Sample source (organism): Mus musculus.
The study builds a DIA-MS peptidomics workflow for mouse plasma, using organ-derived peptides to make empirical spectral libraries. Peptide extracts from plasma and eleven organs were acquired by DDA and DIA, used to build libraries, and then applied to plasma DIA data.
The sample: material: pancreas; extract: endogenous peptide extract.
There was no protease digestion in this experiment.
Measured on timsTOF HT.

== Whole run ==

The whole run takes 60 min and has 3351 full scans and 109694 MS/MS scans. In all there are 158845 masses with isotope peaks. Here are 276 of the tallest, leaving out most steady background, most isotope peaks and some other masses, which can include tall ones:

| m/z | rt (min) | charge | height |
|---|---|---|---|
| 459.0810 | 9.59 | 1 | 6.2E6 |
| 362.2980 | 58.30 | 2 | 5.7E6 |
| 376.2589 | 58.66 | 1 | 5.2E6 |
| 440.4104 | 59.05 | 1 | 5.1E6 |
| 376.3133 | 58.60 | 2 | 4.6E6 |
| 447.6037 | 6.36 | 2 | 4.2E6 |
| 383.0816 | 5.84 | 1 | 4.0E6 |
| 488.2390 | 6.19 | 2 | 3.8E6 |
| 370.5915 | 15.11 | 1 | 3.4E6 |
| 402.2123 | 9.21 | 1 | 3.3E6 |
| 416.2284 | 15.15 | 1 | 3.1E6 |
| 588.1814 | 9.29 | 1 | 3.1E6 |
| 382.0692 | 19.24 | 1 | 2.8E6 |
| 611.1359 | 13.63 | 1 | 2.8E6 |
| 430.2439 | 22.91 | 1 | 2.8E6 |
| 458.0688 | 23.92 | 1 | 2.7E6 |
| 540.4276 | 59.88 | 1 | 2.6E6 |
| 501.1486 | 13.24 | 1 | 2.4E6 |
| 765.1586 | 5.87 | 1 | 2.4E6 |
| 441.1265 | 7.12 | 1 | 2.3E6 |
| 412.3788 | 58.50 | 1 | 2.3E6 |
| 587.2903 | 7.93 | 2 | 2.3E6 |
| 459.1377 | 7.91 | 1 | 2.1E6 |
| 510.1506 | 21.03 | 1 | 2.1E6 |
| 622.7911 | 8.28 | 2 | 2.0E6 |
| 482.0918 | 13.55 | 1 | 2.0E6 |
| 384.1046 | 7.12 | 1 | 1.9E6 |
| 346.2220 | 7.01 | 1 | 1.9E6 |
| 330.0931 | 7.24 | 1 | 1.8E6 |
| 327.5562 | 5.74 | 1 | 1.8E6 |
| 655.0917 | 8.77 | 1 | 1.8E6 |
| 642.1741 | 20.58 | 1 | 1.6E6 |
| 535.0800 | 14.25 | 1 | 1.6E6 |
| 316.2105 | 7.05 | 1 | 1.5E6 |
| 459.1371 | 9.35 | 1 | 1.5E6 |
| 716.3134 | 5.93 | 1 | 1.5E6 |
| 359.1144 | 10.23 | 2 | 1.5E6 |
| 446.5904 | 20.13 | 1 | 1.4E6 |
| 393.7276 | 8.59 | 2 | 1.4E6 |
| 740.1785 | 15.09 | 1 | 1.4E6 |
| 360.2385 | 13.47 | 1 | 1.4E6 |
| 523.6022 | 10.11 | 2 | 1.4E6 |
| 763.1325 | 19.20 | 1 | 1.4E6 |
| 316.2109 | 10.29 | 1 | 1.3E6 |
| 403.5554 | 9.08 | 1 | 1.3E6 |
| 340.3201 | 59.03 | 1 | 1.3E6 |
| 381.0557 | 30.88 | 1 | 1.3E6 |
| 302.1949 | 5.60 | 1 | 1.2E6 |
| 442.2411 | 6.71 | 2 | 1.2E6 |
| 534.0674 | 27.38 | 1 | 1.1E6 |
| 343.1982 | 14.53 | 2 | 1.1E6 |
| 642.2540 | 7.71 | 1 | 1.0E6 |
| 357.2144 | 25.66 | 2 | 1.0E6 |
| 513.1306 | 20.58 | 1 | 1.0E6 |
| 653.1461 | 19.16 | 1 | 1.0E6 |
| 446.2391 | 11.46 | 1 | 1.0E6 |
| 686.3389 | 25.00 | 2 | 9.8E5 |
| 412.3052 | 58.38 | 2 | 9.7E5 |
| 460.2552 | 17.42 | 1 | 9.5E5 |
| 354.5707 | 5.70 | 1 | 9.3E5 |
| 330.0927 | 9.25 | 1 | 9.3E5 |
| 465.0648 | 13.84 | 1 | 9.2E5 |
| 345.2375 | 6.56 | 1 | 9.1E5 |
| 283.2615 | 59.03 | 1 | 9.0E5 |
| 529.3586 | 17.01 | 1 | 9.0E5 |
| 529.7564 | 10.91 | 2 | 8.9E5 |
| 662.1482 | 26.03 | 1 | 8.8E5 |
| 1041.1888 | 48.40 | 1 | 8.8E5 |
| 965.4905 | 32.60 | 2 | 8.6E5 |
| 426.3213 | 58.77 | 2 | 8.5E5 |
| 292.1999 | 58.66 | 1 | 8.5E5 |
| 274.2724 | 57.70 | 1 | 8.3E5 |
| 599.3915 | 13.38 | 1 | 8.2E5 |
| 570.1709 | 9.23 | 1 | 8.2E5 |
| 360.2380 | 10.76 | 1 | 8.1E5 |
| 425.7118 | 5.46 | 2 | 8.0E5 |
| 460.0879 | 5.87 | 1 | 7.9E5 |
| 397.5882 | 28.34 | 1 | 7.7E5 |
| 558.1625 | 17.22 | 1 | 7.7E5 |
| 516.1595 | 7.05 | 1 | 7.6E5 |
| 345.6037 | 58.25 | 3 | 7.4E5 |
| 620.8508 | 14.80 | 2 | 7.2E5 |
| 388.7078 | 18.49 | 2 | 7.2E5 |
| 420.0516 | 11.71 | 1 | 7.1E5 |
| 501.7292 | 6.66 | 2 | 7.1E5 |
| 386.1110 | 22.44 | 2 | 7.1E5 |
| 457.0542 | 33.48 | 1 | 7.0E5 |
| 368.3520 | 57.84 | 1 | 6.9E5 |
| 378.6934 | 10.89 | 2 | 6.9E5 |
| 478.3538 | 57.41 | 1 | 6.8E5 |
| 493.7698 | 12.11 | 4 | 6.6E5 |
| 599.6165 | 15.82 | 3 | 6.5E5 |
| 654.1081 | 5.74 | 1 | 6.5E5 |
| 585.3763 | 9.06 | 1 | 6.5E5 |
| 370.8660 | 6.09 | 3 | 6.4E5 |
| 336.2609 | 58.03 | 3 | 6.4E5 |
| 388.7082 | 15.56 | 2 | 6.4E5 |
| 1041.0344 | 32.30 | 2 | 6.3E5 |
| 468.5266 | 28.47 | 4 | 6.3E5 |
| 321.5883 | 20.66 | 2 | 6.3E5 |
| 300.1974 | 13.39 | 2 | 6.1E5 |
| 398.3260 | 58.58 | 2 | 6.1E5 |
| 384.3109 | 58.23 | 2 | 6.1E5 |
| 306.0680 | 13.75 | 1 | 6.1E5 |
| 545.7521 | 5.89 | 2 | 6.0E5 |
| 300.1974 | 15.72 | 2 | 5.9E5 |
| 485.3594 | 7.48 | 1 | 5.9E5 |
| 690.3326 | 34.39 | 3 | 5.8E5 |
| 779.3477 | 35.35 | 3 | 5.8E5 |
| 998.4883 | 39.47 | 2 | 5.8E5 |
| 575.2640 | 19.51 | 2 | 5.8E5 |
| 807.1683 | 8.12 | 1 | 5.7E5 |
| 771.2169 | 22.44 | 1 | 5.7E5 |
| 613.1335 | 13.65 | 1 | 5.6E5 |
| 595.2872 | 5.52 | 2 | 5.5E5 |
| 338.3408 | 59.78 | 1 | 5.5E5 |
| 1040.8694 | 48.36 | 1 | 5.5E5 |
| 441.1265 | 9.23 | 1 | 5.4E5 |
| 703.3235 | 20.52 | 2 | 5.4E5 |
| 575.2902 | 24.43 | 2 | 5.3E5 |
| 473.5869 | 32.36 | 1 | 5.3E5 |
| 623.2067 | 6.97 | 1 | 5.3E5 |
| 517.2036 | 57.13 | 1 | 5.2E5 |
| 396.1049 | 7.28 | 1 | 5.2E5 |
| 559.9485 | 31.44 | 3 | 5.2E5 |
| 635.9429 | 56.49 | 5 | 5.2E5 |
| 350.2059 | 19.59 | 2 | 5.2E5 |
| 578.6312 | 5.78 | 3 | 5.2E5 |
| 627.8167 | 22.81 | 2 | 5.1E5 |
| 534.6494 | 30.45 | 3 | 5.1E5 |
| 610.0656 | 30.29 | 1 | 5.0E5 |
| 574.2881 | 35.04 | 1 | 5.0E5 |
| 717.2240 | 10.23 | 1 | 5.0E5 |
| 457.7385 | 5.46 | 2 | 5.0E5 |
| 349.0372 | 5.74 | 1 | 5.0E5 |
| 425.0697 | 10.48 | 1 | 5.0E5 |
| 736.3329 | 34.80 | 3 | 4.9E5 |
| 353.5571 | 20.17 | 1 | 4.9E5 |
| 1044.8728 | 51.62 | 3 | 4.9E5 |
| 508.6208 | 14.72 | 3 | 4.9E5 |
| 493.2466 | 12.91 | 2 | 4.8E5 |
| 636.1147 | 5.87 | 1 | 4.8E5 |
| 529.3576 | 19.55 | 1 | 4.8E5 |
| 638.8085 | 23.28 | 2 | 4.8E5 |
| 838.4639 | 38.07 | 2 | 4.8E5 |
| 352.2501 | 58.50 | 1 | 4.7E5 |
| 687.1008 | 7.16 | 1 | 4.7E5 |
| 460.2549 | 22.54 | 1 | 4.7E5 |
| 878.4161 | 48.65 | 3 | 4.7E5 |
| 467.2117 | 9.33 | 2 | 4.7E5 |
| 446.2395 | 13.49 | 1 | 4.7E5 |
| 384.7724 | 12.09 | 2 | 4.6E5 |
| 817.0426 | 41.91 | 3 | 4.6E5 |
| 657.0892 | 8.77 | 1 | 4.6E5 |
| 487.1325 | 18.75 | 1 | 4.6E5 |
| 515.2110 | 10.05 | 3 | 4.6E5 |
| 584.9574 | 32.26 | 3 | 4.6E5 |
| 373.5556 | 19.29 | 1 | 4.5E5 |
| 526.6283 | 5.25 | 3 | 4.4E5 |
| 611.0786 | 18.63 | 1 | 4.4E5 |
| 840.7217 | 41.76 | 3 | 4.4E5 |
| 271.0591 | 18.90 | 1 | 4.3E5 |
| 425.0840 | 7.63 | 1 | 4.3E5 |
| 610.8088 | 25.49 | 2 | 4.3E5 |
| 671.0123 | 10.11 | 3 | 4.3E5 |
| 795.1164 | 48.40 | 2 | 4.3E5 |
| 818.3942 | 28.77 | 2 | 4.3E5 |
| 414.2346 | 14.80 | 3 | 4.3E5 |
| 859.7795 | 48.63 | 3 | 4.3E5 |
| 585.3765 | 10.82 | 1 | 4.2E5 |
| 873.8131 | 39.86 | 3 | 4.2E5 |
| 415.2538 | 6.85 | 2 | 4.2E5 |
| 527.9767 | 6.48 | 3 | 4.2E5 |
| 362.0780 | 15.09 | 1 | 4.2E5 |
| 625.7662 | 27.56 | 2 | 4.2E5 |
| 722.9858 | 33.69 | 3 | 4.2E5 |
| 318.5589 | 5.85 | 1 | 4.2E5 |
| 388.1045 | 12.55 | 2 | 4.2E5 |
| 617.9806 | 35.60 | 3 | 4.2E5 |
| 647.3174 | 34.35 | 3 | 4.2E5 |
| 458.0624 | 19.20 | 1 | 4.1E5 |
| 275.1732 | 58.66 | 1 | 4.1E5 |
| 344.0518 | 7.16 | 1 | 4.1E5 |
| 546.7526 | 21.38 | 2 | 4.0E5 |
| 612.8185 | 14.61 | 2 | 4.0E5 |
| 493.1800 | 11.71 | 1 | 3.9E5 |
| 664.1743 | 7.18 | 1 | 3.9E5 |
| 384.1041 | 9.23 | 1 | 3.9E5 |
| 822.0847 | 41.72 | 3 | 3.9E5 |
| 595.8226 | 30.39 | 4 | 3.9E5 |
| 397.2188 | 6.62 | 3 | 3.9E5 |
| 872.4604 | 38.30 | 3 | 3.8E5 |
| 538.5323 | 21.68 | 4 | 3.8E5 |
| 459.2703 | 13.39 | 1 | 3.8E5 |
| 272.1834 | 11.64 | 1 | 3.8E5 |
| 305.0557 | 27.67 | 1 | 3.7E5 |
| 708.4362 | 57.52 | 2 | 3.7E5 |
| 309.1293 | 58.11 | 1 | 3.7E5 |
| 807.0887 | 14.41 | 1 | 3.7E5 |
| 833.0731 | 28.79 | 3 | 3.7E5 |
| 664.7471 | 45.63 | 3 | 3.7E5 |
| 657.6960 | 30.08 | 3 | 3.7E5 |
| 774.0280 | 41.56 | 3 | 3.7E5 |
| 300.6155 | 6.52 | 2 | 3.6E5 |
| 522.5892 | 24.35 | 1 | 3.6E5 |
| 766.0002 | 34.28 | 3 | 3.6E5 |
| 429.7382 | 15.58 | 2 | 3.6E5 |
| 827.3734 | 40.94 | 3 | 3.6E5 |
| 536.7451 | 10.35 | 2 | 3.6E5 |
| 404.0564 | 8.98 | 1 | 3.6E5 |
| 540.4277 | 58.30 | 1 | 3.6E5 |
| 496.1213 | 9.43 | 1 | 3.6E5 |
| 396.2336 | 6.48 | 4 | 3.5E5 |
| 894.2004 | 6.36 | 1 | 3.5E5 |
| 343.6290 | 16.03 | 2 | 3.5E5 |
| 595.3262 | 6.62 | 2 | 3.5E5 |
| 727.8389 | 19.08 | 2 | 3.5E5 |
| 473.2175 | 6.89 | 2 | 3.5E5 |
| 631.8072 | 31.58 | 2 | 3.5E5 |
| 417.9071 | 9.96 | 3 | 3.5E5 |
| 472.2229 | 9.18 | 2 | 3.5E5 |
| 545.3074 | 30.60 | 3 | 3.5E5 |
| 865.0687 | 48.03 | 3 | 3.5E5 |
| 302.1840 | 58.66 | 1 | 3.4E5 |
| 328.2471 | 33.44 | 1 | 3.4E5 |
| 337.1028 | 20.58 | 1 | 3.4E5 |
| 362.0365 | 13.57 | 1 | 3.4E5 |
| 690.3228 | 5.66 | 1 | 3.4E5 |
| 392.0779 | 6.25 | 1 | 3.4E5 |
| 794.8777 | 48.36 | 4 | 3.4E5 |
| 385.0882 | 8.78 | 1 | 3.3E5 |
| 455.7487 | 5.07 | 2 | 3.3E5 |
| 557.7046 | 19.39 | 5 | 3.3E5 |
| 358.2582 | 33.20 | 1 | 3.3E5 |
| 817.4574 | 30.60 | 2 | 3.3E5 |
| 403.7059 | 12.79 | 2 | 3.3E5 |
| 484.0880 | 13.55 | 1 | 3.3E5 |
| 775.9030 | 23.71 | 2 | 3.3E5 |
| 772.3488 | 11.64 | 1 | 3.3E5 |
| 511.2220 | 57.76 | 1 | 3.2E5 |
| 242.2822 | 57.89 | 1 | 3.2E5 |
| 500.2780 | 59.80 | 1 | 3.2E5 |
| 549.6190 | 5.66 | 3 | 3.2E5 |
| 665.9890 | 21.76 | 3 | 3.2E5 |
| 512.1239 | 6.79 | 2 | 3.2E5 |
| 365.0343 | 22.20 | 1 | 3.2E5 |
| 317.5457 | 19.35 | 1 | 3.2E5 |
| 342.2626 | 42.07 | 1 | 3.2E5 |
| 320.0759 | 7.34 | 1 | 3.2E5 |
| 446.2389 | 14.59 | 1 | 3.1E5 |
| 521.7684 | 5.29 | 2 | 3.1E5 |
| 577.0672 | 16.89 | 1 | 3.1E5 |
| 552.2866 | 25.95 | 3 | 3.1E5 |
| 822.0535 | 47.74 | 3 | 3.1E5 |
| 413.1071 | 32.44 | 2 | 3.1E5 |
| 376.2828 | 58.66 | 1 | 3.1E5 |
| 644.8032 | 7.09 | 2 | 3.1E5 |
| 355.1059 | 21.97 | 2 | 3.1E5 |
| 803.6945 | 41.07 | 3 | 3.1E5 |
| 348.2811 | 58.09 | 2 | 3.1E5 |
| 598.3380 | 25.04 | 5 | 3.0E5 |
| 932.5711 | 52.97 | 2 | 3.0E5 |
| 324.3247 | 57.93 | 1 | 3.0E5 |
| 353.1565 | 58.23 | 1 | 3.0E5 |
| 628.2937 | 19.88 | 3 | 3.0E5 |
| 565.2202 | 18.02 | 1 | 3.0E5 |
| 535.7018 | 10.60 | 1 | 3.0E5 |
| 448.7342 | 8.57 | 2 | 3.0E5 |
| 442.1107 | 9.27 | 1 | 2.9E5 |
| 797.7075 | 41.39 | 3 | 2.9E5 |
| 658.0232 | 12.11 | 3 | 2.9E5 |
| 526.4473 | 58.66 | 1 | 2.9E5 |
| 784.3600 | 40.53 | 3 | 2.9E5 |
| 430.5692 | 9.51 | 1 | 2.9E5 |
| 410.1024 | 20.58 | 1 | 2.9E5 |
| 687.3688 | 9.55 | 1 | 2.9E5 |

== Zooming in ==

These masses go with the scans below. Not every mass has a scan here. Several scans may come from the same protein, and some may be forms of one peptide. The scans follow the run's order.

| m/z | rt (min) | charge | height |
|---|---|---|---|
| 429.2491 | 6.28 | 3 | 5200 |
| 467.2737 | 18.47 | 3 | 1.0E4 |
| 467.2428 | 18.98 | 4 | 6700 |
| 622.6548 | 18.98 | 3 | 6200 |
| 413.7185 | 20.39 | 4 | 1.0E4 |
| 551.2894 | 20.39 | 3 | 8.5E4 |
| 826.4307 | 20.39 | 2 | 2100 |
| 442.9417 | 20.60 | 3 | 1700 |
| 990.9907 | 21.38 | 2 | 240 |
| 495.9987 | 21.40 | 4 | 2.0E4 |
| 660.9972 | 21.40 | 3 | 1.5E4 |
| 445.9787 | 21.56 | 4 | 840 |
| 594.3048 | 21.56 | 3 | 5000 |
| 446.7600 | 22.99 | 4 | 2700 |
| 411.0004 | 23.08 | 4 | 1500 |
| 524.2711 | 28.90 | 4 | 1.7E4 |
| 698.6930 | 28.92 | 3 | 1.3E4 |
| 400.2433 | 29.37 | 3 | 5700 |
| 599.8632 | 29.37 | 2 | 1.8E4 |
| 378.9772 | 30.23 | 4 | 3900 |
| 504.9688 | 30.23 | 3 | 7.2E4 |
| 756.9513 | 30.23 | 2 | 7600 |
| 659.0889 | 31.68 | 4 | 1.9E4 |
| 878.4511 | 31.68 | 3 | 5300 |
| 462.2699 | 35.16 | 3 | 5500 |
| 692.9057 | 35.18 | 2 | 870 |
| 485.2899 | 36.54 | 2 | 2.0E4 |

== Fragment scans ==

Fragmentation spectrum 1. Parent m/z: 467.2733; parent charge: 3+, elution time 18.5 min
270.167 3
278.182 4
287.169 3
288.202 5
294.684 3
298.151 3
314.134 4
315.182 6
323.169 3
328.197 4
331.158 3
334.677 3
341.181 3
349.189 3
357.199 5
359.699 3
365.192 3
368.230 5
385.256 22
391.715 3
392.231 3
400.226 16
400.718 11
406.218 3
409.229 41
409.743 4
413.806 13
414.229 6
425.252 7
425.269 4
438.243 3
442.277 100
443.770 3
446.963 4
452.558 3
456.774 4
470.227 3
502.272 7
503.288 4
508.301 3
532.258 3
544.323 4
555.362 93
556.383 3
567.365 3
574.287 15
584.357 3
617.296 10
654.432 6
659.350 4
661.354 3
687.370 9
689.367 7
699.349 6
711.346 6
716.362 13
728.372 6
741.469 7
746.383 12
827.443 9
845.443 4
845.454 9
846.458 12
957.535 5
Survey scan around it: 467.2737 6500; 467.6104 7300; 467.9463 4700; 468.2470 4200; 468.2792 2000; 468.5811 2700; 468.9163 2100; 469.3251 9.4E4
Candidate: KWKTDSVIGPIR
Conf.: almost certain, 99%
Peak labels: 278.182 = y5 2+ | 288.202 = y2 | 298.151 = b2-NH3 | 315.182 = b2 | 368.230 = y3-NH3 | 385.256 = y3 | 425.252 = y4-NH3 | 425.269 = b3-H2O | 442.277 = y4 | 544.323 = b4 | 555.362 = y5 | 654.432 = y6 | 659.350 = b5 | 728.372 = b6-H2O | 741.469 = y7 | 746.383 = b6 | 827.443 = b7-H2O | 845.454 = b7 | 957.535 = y9

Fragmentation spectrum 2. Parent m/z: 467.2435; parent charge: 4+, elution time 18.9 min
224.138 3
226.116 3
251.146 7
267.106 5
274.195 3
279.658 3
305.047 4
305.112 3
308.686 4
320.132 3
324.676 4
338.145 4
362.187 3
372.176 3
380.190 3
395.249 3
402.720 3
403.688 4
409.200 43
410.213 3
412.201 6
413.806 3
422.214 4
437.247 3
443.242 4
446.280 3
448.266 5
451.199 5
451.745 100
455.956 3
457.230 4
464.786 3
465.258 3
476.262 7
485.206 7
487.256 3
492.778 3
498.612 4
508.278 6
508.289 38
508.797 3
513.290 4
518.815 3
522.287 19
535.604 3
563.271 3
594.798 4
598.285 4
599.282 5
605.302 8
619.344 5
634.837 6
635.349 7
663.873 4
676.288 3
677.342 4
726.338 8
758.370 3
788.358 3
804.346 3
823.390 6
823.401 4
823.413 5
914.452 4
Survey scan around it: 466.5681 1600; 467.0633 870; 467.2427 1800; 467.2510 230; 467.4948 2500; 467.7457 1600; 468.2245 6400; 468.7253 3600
Candidate: RSASRDSGLLPQIHEAE
Conf.: highly likely, 90%
Peak labels: 279.658 = b5 2+ | 338.145 = HEA internal | 372.176 = b7-NH3 2+ | 380.190 = IHE internal | 403.688 = y7-NH3 2+ | 409.200 = b8 2+ | 412.201 = y7 2+ | 457.230 = b9-NH3 2+ | 476.262 = PQIH internal | 485.206 = y4 | 522.287 = b10 2+ | 598.285 = y5 | 605.302 = PQIHE internal | 634.837 = b12 2+ | 726.338 = y6 | 823.390 = y7

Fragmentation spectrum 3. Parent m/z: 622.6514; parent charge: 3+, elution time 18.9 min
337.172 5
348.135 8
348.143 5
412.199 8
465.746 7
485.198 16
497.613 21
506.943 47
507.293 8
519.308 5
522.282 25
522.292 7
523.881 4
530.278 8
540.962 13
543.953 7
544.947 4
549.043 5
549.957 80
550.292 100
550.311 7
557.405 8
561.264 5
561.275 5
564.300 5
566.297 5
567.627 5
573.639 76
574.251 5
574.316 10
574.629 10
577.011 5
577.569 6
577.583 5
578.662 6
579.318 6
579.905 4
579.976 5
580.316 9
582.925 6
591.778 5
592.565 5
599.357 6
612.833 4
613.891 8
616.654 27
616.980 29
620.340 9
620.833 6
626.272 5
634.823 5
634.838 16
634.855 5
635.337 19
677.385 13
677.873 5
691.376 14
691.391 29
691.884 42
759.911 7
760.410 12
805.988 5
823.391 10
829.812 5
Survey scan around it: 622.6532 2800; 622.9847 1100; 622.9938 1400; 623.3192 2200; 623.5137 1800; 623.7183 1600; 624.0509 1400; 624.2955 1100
Same neutral mass as scan 2, in a different charge state and at about the same time. Recurring here: that scan's b10 2+, b12 2+, y4, y7 and y7 2+.
Candidate: RSASRDSGLLPQIHEAE
Conf.: highly likely, 90%
Peak labels: 337.172 = b6 2+ | 348.143 = y3 | 412.199 = y7 2+ | 465.746 = b9 2+ | 485.198 = y4 | 522.282 = b10 2+ | 616.654 = precursor-H2O 3+ | 616.980 = precursor-NH3 3+ | 634.838 = b12 2+ | 635.337 = b12 2+ iso1 | 691.376 = b13 2+ | 759.911 = b14 2+ | 760.410 = b14 2+ iso1 | 823.391 = y7

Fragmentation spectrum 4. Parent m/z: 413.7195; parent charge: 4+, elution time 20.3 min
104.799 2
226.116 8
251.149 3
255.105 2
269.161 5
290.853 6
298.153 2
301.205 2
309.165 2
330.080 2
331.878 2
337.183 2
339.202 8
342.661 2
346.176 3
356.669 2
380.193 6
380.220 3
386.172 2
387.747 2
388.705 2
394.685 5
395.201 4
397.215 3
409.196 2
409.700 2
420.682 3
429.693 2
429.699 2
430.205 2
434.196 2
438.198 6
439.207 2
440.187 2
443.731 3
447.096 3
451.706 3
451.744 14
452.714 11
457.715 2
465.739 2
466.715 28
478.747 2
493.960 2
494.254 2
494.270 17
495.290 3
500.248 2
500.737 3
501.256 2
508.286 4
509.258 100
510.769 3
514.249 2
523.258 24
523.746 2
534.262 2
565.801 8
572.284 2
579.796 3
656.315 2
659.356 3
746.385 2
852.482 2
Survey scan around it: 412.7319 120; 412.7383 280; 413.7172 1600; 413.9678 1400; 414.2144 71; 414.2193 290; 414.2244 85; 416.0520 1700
Candidate: DRSASRDSGLLPQIH
Conf.: almost certain, 99%
Peak labels: 251.149 = y2-H2O | 255.105 = b2-NH3 | 269.161 = y2 | 339.202 = LPQ internal | 380.193 = y3-NH3 | 386.172 = b7-NH3 2+ | 394.685 = b7 2+ | 397.215 = y3 | 429.693 = b8-NH3 2+ | 430.205 = b4 | 438.198 = b8 2+ | 457.715 = b9-H2O 2+ | 466.715 = b9 2+ | 494.270 = y4 | 514.249 = b10-H2O 2+ | 523.258 = b10 2+ | 579.796 = b11 2+ | 656.315 = b6-NH3

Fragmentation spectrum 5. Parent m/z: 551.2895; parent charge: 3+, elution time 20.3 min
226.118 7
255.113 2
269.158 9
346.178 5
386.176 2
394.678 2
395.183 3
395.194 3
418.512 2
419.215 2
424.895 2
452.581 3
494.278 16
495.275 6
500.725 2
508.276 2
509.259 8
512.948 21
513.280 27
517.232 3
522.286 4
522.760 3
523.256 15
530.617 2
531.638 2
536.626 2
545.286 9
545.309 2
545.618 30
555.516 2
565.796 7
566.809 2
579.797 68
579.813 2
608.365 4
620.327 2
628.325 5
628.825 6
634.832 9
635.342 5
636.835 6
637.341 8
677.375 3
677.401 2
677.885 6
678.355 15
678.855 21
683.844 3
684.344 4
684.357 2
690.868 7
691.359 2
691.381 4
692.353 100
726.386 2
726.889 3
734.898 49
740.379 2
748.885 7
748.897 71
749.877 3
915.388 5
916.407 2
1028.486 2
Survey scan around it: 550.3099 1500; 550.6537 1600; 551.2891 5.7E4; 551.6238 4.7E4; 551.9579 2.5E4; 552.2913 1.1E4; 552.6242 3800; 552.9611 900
Same neutral mass as scan 4, at another charge and at about the same time. Recurring here: that scan's b10 2+, b11 2+, y2 and y4.
Candidate: DRSASRDSGLLPQIH
Conf.: almost certain, 99%
Peak labels: 226.118 = PQ internal | 255.113 = b2-NH3 | 269.158 = y2 | 386.176 = b7-NH3 2+ | 494.278 = y4 | 512.948 = y14 3+ | 513.280 = y14 3+ iso1 | 517.232 = b5 | 523.256 = b10 2+ | 545.286 = precursor-H2O 3+ | 545.618 = precursor-NH3 3+ | 579.797 = b11 2+ | 628.325 = b12 2+ | 628.825 = b12 2+ iso1 | 683.844 = b13-NH3 2+ | 684.344 = b13-NH3 2+ iso1 | 690.868 = y13 2+ | 692.353 = b13 2+ | 740.379 = b14-NH3 2+ | 748.897 = b14 2+ | 915.388 = b9-NH3 | 1028.486 = b10-NH3

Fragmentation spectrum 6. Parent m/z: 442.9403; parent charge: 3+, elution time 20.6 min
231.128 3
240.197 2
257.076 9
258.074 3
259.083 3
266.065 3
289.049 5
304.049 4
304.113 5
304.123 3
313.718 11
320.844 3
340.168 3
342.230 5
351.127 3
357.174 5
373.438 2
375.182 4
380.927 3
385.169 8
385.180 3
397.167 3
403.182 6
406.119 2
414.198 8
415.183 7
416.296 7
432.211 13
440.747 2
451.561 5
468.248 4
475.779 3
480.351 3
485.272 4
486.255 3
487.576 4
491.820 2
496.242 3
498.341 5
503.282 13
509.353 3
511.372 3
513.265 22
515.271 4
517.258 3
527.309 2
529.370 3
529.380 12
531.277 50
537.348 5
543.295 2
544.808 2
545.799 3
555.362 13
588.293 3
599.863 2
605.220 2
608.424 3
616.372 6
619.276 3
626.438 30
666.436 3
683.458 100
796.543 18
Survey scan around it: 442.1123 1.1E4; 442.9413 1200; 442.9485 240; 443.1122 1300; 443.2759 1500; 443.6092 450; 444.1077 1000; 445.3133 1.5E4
Candidate: KTDSVIGPIRLK
Conf.: almost certain, 99%
Peak labels: 304.113 = TDS internal | 313.718 = y5 2+ | 342.230 = y6 2+ | 403.182 = TDSV internal | 414.198 = b4-H2O | 415.183 = b4-NH3 | 416.296 = y3 | 432.211 = b4 | 491.820 = y9 2+ | 503.282 = a5 | 511.372 = y4-H2O | 513.265 = b5-H2O | 529.380 = y4 | 531.277 = b5 | 599.863 = y11 2+ | 626.438 = y5 | 666.436 = y6-NH3 | 683.458 = y6 | 796.543 = y7

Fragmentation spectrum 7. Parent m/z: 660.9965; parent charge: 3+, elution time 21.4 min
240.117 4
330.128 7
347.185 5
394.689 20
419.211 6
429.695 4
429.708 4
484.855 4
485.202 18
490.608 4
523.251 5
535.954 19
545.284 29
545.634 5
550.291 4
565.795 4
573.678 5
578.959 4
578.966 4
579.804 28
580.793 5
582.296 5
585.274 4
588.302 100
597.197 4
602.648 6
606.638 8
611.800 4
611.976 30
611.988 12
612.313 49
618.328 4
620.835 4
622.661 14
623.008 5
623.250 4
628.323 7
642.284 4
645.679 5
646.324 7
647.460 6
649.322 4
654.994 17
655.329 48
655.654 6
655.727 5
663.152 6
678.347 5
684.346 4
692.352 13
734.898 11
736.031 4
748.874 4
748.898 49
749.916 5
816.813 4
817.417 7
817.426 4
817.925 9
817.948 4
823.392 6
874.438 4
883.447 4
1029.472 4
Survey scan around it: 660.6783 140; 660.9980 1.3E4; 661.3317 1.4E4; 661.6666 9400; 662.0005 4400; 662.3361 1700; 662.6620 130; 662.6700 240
Against scan 2, the neutral mass is about 115.02 Da heavier. Shared peaks include scan 2's y4 and y7. Shifted by that mass, divided by the ion's charge: scan 2's b10 2+ to 579.804 (b11 2+ here), b12 2+ to 692.352 (b13 2+ here).
Candidate: DRSASRDSGLLPQIHEAE
Conf.: highly likely, 90%
Peak labels: 330.128 = y3-H2O | 394.689 = b7 2+ | 429.695 = b8-NH3 2+ | 485.202 = y4 | 523.251 = b10 2+ | 545.284 = y10-NH3 2+ | 579.804 = b11 2+ | 588.302 = y11-H2O 2+ | 628.323 = b12 2+ | 646.324 = y12-NH3 2+ | 654.994 = precursor-H2O 3+ | 655.329 = precursor-NH3 3+ | 692.352 = b13 2+ | 748.898 = b14 2+ | 817.426 = b15 2+ | 823.392 = y7

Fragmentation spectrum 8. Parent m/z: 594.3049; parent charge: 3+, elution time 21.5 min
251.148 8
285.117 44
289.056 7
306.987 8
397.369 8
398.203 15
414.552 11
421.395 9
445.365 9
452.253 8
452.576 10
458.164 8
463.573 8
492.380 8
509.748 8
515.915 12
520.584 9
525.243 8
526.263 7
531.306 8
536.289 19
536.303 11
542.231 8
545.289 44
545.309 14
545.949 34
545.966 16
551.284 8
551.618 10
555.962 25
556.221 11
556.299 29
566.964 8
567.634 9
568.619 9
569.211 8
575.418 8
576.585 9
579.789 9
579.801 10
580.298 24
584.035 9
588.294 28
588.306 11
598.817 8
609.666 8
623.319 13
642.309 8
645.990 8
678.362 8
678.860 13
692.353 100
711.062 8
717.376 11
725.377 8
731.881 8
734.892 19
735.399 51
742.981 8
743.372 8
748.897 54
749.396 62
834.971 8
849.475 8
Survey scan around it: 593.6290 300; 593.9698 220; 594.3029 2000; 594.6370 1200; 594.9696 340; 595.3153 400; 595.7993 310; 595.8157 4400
Relative to scan 4, this peptide measures about 129.04 Da heavier. The peaks in common include scan 4's b11 2+. Shifted by that mass: that scan's y2 to 398.203 (y3 here), y3 to 526.263 (y4 here), y4 to 623.319 (y5 here).
Candidate: DRSASRDSGLLPQIHE
Conf.: highly likely, 90%
Peak labels: 285.117 = y2 | 398.203 = y3 | 526.263 = y4 | 555.962 = y15 3+ | 556.299 = y15 3+ iso1 | 579.801 = b11 2+ | 588.294 = precursor-H2O 3+ | 623.319 = y5 | 692.353 = b13 2+ | 748.897 = b14 2+ | 749.396 = b14 2+ iso1 | 849.475 = y7

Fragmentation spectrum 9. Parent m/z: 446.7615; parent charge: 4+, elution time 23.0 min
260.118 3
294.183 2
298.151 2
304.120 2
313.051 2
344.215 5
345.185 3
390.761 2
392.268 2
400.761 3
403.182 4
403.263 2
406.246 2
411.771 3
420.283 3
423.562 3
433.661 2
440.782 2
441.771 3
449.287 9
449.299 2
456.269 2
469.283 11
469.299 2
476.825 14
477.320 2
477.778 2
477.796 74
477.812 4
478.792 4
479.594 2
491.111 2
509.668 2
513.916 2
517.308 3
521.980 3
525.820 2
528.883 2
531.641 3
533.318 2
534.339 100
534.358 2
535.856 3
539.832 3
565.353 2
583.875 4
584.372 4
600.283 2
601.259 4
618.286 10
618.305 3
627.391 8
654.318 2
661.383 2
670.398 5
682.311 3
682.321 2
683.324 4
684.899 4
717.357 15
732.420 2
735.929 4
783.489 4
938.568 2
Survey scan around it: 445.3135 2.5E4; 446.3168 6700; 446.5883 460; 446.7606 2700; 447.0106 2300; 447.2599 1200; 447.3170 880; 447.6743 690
Candidate: WKTDSVIGPIRLKRD
Conf.: almost certain, 99%
Peak labels: 298.151 = b2-NH3 | 344.215 = y5 2+ | 400.761 = y6 2+ | 403.182 = TDSV internal | 449.287 = y7 2+ | 456.269 = b12 3+ | 469.283 = y8-NH3 2+ | 477.796 = y8 2+ | 525.820 = y9-NH3 2+ | 533.318 = y14 3+ | 534.339 = y9 2+ | 583.875 = y10 2+ | 584.372 = y10 2+ iso1 | 600.283 = b5-H2O | 601.259 = b5-NH3 | 618.286 = b5 | 627.391 = y11 2+ | 670.398 = y5-NH3 | 684.899 = y12 2+ | 717.357 = b6 | 783.489 = y6-NH3

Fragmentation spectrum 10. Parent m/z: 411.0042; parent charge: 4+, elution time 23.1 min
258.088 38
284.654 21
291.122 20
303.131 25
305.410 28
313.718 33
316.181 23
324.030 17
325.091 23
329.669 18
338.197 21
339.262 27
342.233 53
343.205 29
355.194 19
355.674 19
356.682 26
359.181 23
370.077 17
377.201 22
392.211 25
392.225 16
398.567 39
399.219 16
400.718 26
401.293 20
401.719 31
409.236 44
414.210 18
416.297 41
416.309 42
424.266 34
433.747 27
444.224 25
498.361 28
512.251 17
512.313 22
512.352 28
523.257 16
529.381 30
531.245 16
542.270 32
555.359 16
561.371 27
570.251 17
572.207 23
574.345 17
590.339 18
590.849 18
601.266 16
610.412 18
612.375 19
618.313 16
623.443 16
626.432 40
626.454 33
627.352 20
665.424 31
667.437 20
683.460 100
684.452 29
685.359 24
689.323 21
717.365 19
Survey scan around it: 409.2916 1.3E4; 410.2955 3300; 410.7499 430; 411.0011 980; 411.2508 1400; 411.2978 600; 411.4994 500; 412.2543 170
Compared with scan 1, the neutral mass is about 241.19 Da heavier. Shifted by that mass: that scan's y2 to 529.381 (y4 here), y3 to 626.432 (y5 here), y4 to 683.460 (y6 here).
Candidate: KWKTDSVIGPIRLK
Conf.: highly likely, 90%
Peak labels: 313.718 = y5 2+ | 342.233 = y6 2+ | 409.236 = b11 3+ | 416.297 = y3 | 424.266 = GPIR internal | 512.352 = y4-NH3 | 529.381 = y4 | 590.849 = y11-H2O 2+ | 626.432 = y5 | 683.460 = y6

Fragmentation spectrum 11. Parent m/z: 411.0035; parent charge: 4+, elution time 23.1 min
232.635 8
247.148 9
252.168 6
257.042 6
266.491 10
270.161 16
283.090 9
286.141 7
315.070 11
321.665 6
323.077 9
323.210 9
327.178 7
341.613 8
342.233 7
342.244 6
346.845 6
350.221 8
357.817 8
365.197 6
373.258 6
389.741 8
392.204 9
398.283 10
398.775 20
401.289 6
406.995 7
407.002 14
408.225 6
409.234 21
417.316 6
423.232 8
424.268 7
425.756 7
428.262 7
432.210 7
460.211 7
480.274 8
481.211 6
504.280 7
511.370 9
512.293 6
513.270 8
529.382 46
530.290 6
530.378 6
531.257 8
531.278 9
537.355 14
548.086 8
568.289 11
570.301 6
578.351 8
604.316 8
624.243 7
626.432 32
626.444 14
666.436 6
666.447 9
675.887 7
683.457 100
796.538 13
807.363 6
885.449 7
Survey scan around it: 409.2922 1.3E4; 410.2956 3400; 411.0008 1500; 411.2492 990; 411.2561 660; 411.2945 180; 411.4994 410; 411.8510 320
Same precursor as scan 10 and at about the same time. Recurring here: scan 10's b11 3+, y4, y5, y6 and y6 2+.
Candidate: KWKTDSVIGPIRLK
Conf.: highly likely, 90%
Peak labels: 321.665 = b5-NH3 2+ | 342.233 = y6 2+ | 398.775 = y7 2+ | 409.234 = b11 3+ | 423.232 = b7 2+ | 424.268 = GPIR internal | 432.210 = KTDS internal | 511.370 = y4-H2O | 529.382 = y4 | 531.257 = WKTD internal | 626.432 = y5 | 666.436 = y6-NH3 | 683.457 = y6 | 796.538 = y7

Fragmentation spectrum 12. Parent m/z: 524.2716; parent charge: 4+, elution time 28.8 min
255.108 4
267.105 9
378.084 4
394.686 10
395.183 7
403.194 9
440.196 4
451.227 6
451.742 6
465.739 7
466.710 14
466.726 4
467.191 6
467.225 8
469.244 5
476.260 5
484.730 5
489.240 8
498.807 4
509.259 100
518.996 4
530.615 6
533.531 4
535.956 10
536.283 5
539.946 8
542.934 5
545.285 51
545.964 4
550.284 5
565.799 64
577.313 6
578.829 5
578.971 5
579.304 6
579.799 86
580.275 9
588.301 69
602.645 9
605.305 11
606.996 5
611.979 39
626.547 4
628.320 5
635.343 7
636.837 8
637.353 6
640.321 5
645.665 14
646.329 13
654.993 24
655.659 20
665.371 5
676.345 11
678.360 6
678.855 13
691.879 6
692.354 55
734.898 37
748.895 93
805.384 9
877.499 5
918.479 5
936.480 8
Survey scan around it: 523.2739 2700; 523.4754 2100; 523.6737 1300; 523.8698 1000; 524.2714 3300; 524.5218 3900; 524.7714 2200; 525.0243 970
Compared with scan 7, the neutral mass is about 113.09 Da heavier. The peaks in common include that scan's b7 2+, b11 2+, b12 2+, b13 2+ and b14 2+. Shifted by that mass: scan 7's y7 to 936.480 (y8 here).
Candidate: DRSASRDSGLLPQIHEAEI
Conf.: almost certain, 99%
Peak labels: 255.108 = b2-NH3 | 394.686 = b7 2+ | 466.710 = b9 2+ | 467.191 = HEAE internal | 476.260 = PQIH internal | 545.285 = b15 3+ | 579.304 = y16 3+ | 579.799 = b11 2+ | 580.275 = y5-H2O | 588.301 = b16 3+ | 605.305 = PQIHE internal | 611.979 = b17 3+ | 628.320 = b12 2+ | 654.993 = b18 3+ | 676.345 = PQIHEA internal | 692.354 = b13 2+ | 748.895 = b14 2+ | 936.480 = y8

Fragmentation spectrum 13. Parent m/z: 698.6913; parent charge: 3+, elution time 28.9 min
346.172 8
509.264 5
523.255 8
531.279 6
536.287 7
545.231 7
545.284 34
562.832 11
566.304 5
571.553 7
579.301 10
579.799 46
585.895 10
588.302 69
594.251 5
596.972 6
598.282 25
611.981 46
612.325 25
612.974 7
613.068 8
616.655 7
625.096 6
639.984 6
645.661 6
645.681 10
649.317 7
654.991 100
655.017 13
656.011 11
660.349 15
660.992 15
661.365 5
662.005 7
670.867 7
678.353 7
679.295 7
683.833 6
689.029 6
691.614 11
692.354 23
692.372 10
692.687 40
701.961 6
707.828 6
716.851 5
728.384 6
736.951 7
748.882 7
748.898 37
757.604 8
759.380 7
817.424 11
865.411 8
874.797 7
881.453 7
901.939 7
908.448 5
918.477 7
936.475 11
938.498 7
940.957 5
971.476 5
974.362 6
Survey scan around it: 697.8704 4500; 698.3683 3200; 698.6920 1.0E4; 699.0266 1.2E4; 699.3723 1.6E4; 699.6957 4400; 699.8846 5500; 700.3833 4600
Same neutral mass as scan 12, in a different charge state and at about the same time. Shared peaks include that scan's b11 2+, b13 2+, b14 2+, y8 and y16 3+.
Candidate: DRSASRDSGLLPQIHEAEI
Conf.: highly likely, 90%
Peak labels: 523.255 = b10 2+ | 579.301 = y16 3+ | 579.799 = b11 2+ | 598.282 = y5 | 660.349 = y18 3+ | 683.833 = b13-NH3 2+ | 692.354 = b13 2+ | 692.687 = precursor-H2O 3+ | 748.898 = b14 2+ | 817.424 = b15 2+ | 908.448 = b17-H2O 2+ | 918.477 = y8-H2O | 936.475 = y8

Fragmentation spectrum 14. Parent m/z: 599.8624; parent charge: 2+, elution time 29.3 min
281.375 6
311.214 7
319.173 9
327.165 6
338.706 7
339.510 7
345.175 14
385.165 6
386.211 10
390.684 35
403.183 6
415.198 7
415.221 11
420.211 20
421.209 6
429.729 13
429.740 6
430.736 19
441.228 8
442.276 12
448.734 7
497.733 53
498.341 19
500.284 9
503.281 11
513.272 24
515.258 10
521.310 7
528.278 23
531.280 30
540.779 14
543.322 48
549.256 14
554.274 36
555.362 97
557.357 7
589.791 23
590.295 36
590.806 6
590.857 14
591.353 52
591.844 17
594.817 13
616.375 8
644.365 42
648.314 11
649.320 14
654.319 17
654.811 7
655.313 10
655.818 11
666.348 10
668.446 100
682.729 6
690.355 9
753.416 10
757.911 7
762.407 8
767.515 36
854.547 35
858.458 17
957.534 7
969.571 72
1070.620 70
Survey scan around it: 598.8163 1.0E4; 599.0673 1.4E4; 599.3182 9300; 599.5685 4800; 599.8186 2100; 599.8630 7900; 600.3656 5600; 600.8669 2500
Against scan 6, this peptide measures about 128.09 Da lighter. Shared peaks include that scan's b5. Moved by the same mass: that scan's y5 to 498.341 (y4 here), y6 to 555.362 (y5 here), y7 to 668.446 (y6 here).
Candidate: KTDSVIGPIRL
Conf.: almost certain, 99%
Peak labels: 327.165 = b3-H2O | 345.175 = b3 | 403.183 = TDSV internal | 415.221 = DSVI internal | 498.341 = y4 | 503.281 = a5 | 513.272 = b5-H2O | 531.280 = b5 | 555.362 = y5 | 590.857 = precursor-H2O 2+ | 591.353 = precursor-NH3 2+ | 644.365 = b6 | 668.446 = y6 | 767.515 = y7 | 854.547 = y8 | 969.571 = y9 | 1070.620 = y10

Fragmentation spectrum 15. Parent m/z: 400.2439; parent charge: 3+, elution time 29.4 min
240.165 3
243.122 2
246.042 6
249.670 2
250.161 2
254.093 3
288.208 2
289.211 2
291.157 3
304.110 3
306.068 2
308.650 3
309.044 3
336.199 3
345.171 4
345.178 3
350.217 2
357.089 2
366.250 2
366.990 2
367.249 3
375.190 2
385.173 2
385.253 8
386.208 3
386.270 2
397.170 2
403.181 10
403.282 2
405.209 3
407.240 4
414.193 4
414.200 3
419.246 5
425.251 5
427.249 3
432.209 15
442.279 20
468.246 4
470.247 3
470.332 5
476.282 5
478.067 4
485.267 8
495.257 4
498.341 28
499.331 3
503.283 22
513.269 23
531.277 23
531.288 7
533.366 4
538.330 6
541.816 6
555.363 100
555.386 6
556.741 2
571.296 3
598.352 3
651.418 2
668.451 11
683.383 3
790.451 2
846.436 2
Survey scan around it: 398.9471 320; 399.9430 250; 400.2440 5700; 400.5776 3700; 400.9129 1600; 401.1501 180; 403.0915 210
Same neutral mass as scan 14, at another charge and at about the same time. Recurring here: that scan's b3, b5, y4, y5 and y6.
Candidate: KTDSVIGPIRL
Conf.: almost certain, 99%
Peak labels: 249.670 = y4 2+ | 288.208 = y2 | 345.178 = b3 | 367.249 = PIR internal | 403.181 = TDSV internal | 414.200 = b4-H2O | 432.209 = b4 | 476.282 = y9-H2O 2+ | 498.341 = y4 | 503.283 = a5 | 513.269 = b5-H2O | 531.277 = b5 | 538.330 = y5-NH3 | 555.363 = y5 | 651.418 = y6-NH3 | 668.451 = y6 | 683.383 = b7-H2O

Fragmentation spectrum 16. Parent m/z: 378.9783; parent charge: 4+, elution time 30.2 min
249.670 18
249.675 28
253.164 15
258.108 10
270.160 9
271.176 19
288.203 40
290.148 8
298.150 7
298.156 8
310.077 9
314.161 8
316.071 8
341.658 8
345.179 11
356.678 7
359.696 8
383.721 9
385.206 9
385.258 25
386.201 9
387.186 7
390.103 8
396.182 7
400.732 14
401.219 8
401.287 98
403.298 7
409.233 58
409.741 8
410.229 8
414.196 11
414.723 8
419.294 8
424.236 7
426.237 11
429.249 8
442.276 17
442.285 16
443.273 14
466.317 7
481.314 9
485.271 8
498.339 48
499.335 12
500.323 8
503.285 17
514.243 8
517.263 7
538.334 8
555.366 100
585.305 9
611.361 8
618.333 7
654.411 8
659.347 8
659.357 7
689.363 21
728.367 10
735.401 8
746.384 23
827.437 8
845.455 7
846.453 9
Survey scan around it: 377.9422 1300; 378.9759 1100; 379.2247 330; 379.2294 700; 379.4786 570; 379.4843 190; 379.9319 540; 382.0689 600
Relative to scan 1, this peptide measures about 113.09 Da heavier. The peaks in common include that scan's b5, b6 and b7. Moved by the same mass: that scan's y2 to 401.287 (y3 here), y3 to 498.339 (y4 here), y4 to 555.366 (y5 here).
Candidate: KWKTDSVIGPIRL
Conf.: almost certain, 99%
Peak labels: 249.675 = y4 2+ | 271.176 = y2-NH3 | 288.203 = y2 | 298.156 = b2-NH3 | 345.179 = KTD internal | 401.287 = y3 | 409.233 = b11 3+ | 414.723 = b7-NH3 2+ | 443.273 = b3 | 481.314 = y4-NH3 | 498.339 = y4 | 538.334 = y5-NH3 | 555.366 = y5 | 659.347 = b5 | 728.367 = b6-H2O | 746.384 = b6 | 827.437 = b7-H2O | 845.455 = b7

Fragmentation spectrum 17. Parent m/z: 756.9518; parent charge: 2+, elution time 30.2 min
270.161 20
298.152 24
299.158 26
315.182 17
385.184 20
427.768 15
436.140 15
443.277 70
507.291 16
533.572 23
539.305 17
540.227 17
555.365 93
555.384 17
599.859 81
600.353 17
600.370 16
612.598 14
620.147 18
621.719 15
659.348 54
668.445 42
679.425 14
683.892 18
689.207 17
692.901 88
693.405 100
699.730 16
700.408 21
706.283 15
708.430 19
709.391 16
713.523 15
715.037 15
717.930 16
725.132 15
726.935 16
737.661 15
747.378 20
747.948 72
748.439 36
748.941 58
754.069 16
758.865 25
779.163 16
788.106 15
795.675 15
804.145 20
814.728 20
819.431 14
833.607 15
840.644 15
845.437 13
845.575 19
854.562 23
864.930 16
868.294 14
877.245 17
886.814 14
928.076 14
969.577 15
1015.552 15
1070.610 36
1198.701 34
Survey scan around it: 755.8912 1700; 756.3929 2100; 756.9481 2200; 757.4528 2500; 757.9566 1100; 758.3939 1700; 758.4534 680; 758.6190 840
Same neutral mass as scan 16, at another charge and at about the same time. Shared peaks include scan 16's b3, b5, b7 and y5.
Candidate: KWKTDSVIGPIRL
Conf.: almost certain, 99%
Peak labels: 298.152 = b2-NH3 | 315.182 = b2 | 443.277 = b3 | 555.365 = y5 | 599.859 = y11 2+ | 659.348 = b5 | 668.445 = y6 | 683.892 = y12-H2O 2+ | 692.901 = y12 2+ | 693.405 = y12 2+ iso1 | 747.948 = precursor-H2O 2+ | 748.439 = precursor-NH3 2+ | 748.941 = precursor-NH3 2+ iso1 | 845.437 = b7 | 854.562 = y8 | 969.577 = y9 | 1015.552 = b9 | 1070.610 = y10 | 1198.701 = y11

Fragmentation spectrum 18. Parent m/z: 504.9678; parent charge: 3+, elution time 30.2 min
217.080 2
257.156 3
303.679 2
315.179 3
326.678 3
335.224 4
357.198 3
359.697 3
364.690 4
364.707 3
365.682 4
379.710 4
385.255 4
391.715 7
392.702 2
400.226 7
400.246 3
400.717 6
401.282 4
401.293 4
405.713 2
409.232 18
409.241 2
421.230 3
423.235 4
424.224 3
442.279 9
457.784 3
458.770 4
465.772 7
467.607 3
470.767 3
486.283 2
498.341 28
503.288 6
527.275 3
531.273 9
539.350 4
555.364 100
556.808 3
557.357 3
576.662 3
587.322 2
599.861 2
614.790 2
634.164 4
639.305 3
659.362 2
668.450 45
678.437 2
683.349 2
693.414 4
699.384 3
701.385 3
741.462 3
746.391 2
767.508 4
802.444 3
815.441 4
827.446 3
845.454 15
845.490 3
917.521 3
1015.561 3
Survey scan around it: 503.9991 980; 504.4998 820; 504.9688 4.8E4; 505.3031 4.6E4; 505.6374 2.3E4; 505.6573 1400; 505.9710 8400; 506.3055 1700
The same neutral mass as scan 16, at another charge and at about the same time. Shared peaks include scan 16's b5, b6, b7, y3, y4 and y5.
Candidate: KWKTDSVIGPIRL
Conf.: almost certain, 99%
Peak labels: 217.080 = TD internal | 315.179 = b2 | 364.690 = b6-H2O 2+ | 400.246 = y11 3+ | 401.282 = y3 | 423.235 = b7 2+ | 470.767 = b8-H2O 2+ | 498.341 = y4 | 555.364 = y5 | 556.808 = b10 2+ | 599.861 = y11 2+ | 659.362 = b5 | 668.450 = y6 | 746.391 = b6 | 767.508 = y7 | 827.446 = b7-H2O | 845.454 = b7 | 1015.561 = b9

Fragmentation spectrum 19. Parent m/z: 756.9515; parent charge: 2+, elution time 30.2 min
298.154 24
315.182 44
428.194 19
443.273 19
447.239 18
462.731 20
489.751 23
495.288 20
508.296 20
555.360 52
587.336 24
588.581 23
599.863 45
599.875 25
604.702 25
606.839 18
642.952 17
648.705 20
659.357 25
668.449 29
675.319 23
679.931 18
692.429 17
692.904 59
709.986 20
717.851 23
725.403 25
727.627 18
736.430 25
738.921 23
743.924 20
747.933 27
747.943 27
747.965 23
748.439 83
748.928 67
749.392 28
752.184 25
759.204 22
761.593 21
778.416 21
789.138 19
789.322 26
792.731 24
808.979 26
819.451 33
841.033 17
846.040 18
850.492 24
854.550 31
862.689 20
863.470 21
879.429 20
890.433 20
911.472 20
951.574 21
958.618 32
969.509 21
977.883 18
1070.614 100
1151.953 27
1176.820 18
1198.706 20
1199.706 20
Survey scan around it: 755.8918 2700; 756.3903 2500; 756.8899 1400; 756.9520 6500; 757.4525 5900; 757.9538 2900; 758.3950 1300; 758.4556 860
Same precursor as scan 17 and at about the same time. Shared peaks include that scan's b5, y5, y6, y8, y10, y11, y11 2+ and y12 2+.
Candidate: KWKTDSVIGPIRL
Conf.: almost certain, 99%
Peak labels: 298.154 = b2-NH3 | 315.182 = b2 | 443.273 = b3 | 555.360 = y5 | 599.863 = y11 2+ | 659.357 = b5 | 668.449 = y6 | 692.904 = y12 2+ | 747.943 = precursor-H2O 2+ | 748.439 = precursor-NH3 2+ | 854.550 = y8 | 951.574 = y9-H2O | 1070.614 = y10 | 1198.706 = y11 | 1199.706 = y11 iso1

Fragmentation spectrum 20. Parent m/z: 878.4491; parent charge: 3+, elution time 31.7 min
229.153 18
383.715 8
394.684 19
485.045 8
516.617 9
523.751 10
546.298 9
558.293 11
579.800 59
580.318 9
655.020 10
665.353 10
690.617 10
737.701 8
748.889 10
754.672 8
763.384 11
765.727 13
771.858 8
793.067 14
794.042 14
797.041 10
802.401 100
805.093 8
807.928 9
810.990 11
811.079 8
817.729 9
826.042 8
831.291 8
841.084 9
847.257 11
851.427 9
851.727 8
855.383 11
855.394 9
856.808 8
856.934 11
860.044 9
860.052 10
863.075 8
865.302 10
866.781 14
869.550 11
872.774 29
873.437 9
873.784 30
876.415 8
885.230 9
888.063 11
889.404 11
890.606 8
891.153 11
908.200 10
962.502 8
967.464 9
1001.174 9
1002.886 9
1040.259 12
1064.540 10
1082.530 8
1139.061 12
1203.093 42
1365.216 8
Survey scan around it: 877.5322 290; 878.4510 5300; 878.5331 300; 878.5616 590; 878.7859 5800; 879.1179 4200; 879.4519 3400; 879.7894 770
Relative to scan 12, the neutral mass is about 539.27 Da heavier. The peaks in common include scan 12's b7 2+, b11 2+ and b14 2+.
Candidate: DRSASRDSGLLPQIHEAEISNQPL
Conf.: highly likely, 90%
Peak labels: 229.153 = y2 | 394.684 = b7 2+ | 558.293 = y5 | 579.800 = b11 2+ | 748.889 = b14 2+ | 872.774 = precursor-NH3 3+ | 873.437 = b16-NH3 2+ | 1139.061 = b21 2+ | 1203.093 = b22 2+

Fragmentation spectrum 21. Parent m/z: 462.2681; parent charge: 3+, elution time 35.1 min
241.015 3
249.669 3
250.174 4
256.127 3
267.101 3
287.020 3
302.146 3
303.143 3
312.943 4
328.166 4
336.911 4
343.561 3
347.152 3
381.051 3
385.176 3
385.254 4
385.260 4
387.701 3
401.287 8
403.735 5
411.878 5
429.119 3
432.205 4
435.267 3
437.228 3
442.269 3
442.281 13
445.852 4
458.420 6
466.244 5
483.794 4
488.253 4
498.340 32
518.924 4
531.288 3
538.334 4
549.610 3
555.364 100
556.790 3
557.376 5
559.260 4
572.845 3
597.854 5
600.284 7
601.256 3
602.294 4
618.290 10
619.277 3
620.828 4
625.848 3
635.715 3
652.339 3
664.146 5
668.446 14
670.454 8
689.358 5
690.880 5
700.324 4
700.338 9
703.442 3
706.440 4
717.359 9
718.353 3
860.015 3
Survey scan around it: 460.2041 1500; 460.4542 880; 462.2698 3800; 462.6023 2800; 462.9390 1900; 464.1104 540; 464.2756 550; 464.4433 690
Compared with scan 18, the neutral mass is about 128.10 Da lighter. Recurring here: that scan's y3, y4, y5 and y6. Shifted by that mass: scan 18's b6 to 618.290 (b5 here), b7 to 717.359 (b6 here).
Candidate: WKTDSVIGPIRL
Conf.: highly likely, 90%
Peak labels: 401.287 = y3 | 498.340 = y4 | 538.334 = y5-NH3 | 555.364 = y5 | 600.284 = b5-H2O | 601.256 = b5-NH3 | 618.290 = b5 | 668.446 = y6 | 689.358 = a6 | 700.324 = b6-NH3 | 717.359 = b6

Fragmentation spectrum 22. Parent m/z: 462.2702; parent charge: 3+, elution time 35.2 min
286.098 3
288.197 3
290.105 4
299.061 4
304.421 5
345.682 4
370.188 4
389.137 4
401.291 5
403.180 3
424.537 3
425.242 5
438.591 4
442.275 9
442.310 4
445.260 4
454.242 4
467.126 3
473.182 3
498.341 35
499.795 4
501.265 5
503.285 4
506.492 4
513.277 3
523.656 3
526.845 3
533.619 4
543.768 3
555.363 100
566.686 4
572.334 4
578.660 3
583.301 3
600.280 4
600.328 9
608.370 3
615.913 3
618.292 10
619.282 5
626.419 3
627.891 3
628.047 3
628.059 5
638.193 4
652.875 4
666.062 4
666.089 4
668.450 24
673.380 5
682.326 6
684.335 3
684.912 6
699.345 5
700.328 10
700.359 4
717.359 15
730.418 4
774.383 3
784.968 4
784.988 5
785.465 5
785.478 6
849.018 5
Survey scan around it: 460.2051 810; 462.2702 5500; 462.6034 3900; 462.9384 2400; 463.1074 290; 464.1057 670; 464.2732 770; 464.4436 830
The same precursor as scan 21 and at about the same time. Recurring here: scan 21's b5, b6, y3, y4, y5 and y6.
Candidate: WKTDSVIGPIRL
Conf.: highly likely, 90%
Peak labels: 401.291 = y3 | 498.341 = y4 | 555.363 = y5 | 600.280 = b5-H2O | 618.292 = b5 | 668.450 = y6 | 699.345 = b6-H2O | 700.328 = b6-NH3 | 717.359 = b6

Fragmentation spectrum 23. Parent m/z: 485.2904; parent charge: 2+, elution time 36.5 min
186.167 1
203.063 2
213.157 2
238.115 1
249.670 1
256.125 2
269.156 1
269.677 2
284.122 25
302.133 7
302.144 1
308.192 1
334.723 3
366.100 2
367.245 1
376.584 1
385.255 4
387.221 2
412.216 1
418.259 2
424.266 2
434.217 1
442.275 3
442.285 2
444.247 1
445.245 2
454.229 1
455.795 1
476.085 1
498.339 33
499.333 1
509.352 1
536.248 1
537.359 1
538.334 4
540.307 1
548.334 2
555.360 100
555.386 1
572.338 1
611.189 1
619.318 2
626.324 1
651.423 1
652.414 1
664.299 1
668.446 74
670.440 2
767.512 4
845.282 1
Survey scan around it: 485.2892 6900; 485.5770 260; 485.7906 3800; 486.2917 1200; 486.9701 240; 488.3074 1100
Compared with scan 15, this peptide measures about 229.14 Da lighter. Recurring here: scan 15's y4, y4 2+, y5 and y6. Moved by the same mass: that scan's b4 to 203.063 (b2 here), b5 to 302.133 (b3 here).
Candidate: DSVIGPIRL
Conf.: almost certain, 99%
Peak labels: 203.063 = b2 | 213.157 = VI internal | 249.670 = y4 2+ | 284.122 = b3-H2O | 302.133 = b3 | 334.723 = y6 2+ | 367.245 = PIR internal | 424.266 = GPIR internal | 454.229 = b5-H2O | 498.339 = y4 | 538.334 = y5-NH3 | 555.360 = y5 | 651.423 = y6-NH3 | 668.446 = y6 | 767.512 = y7

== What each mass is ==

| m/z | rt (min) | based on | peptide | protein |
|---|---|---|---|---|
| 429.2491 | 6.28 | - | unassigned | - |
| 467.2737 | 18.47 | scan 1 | KWKTDSVIGPIR | Cuzd1 |
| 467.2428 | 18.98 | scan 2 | RSASRDSGLLPQIHEAE | Cuzd1 |
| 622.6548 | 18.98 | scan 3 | RSASRDSGLLPQIHEAE | Cuzd1 |
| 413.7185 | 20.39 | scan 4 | DRSASRDSGLLPQIH | Cuzd1 |
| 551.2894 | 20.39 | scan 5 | DRSASRDSGLLPQIH | Cuzd1 |
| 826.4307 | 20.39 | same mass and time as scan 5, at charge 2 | DRSASRDSGLLPQIH | Cuzd1 |
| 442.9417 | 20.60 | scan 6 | KTDSVIGPIRLK | Cuzd1 |
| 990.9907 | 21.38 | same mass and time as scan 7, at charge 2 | DRSASRDSGLLPQIHEAE | Cuzd1 |
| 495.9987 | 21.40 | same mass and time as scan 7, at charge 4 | DRSASRDSGLLPQIHEAE | Cuzd1 |
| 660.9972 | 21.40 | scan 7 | DRSASRDSGLLPQIHEAE | Cuzd1 |
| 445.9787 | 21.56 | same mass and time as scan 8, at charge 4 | DRSASRDSGLLPQIHE | Cuzd1 |
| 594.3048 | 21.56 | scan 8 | DRSASRDSGLLPQIHE | Cuzd1 |
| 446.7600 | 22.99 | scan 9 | WKTDSVIGPIRLKRD | Cuzd1 |
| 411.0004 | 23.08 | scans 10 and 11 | KWKTDSVIGPIRLK | Cuzd1 |
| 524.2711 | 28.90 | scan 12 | DRSASRDSGLLPQIHEAEI | Cuzd1 |
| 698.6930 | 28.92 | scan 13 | DRSASRDSGLLPQIHEAEI | Cuzd1 |
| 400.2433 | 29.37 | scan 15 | KTDSVIGPIRL | Cuzd1 |
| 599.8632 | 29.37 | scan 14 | KTDSVIGPIRL | Cuzd1 |
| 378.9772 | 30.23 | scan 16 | KWKTDSVIGPIRL | Cuzd1 |
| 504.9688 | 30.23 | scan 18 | KWKTDSVIGPIRL | Cuzd1 |
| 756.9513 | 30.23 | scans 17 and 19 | KWKTDSVIGPIRL | Cuzd1 |
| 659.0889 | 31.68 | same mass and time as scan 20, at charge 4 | DRSASRDSGLLPQIHEAEISNQPL | Cuzd1 |
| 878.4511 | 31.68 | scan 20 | DRSASRDSGLLPQIHEAEISNQPL | Cuzd1 |
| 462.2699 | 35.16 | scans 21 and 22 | WKTDSVIGPIRL | Cuzd1 |
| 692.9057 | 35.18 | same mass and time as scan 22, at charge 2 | WKTDSVIGPIRL | Cuzd1 |
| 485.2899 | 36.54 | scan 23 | DSVIGPIRL | Cuzd1 |

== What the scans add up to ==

- Scans 1, 2, 3, 4, 5, 6, 7, 8, 9, 10, 11, 12, 13, 14, 15, 16, 17, 18, 19, 20, 21, 22 and 23: 14 peptides of CUB and zona pellucida-like domain-containing protein 1 (Cuzd1, P70412). These scans cover residues 528-566 of its 607 residues.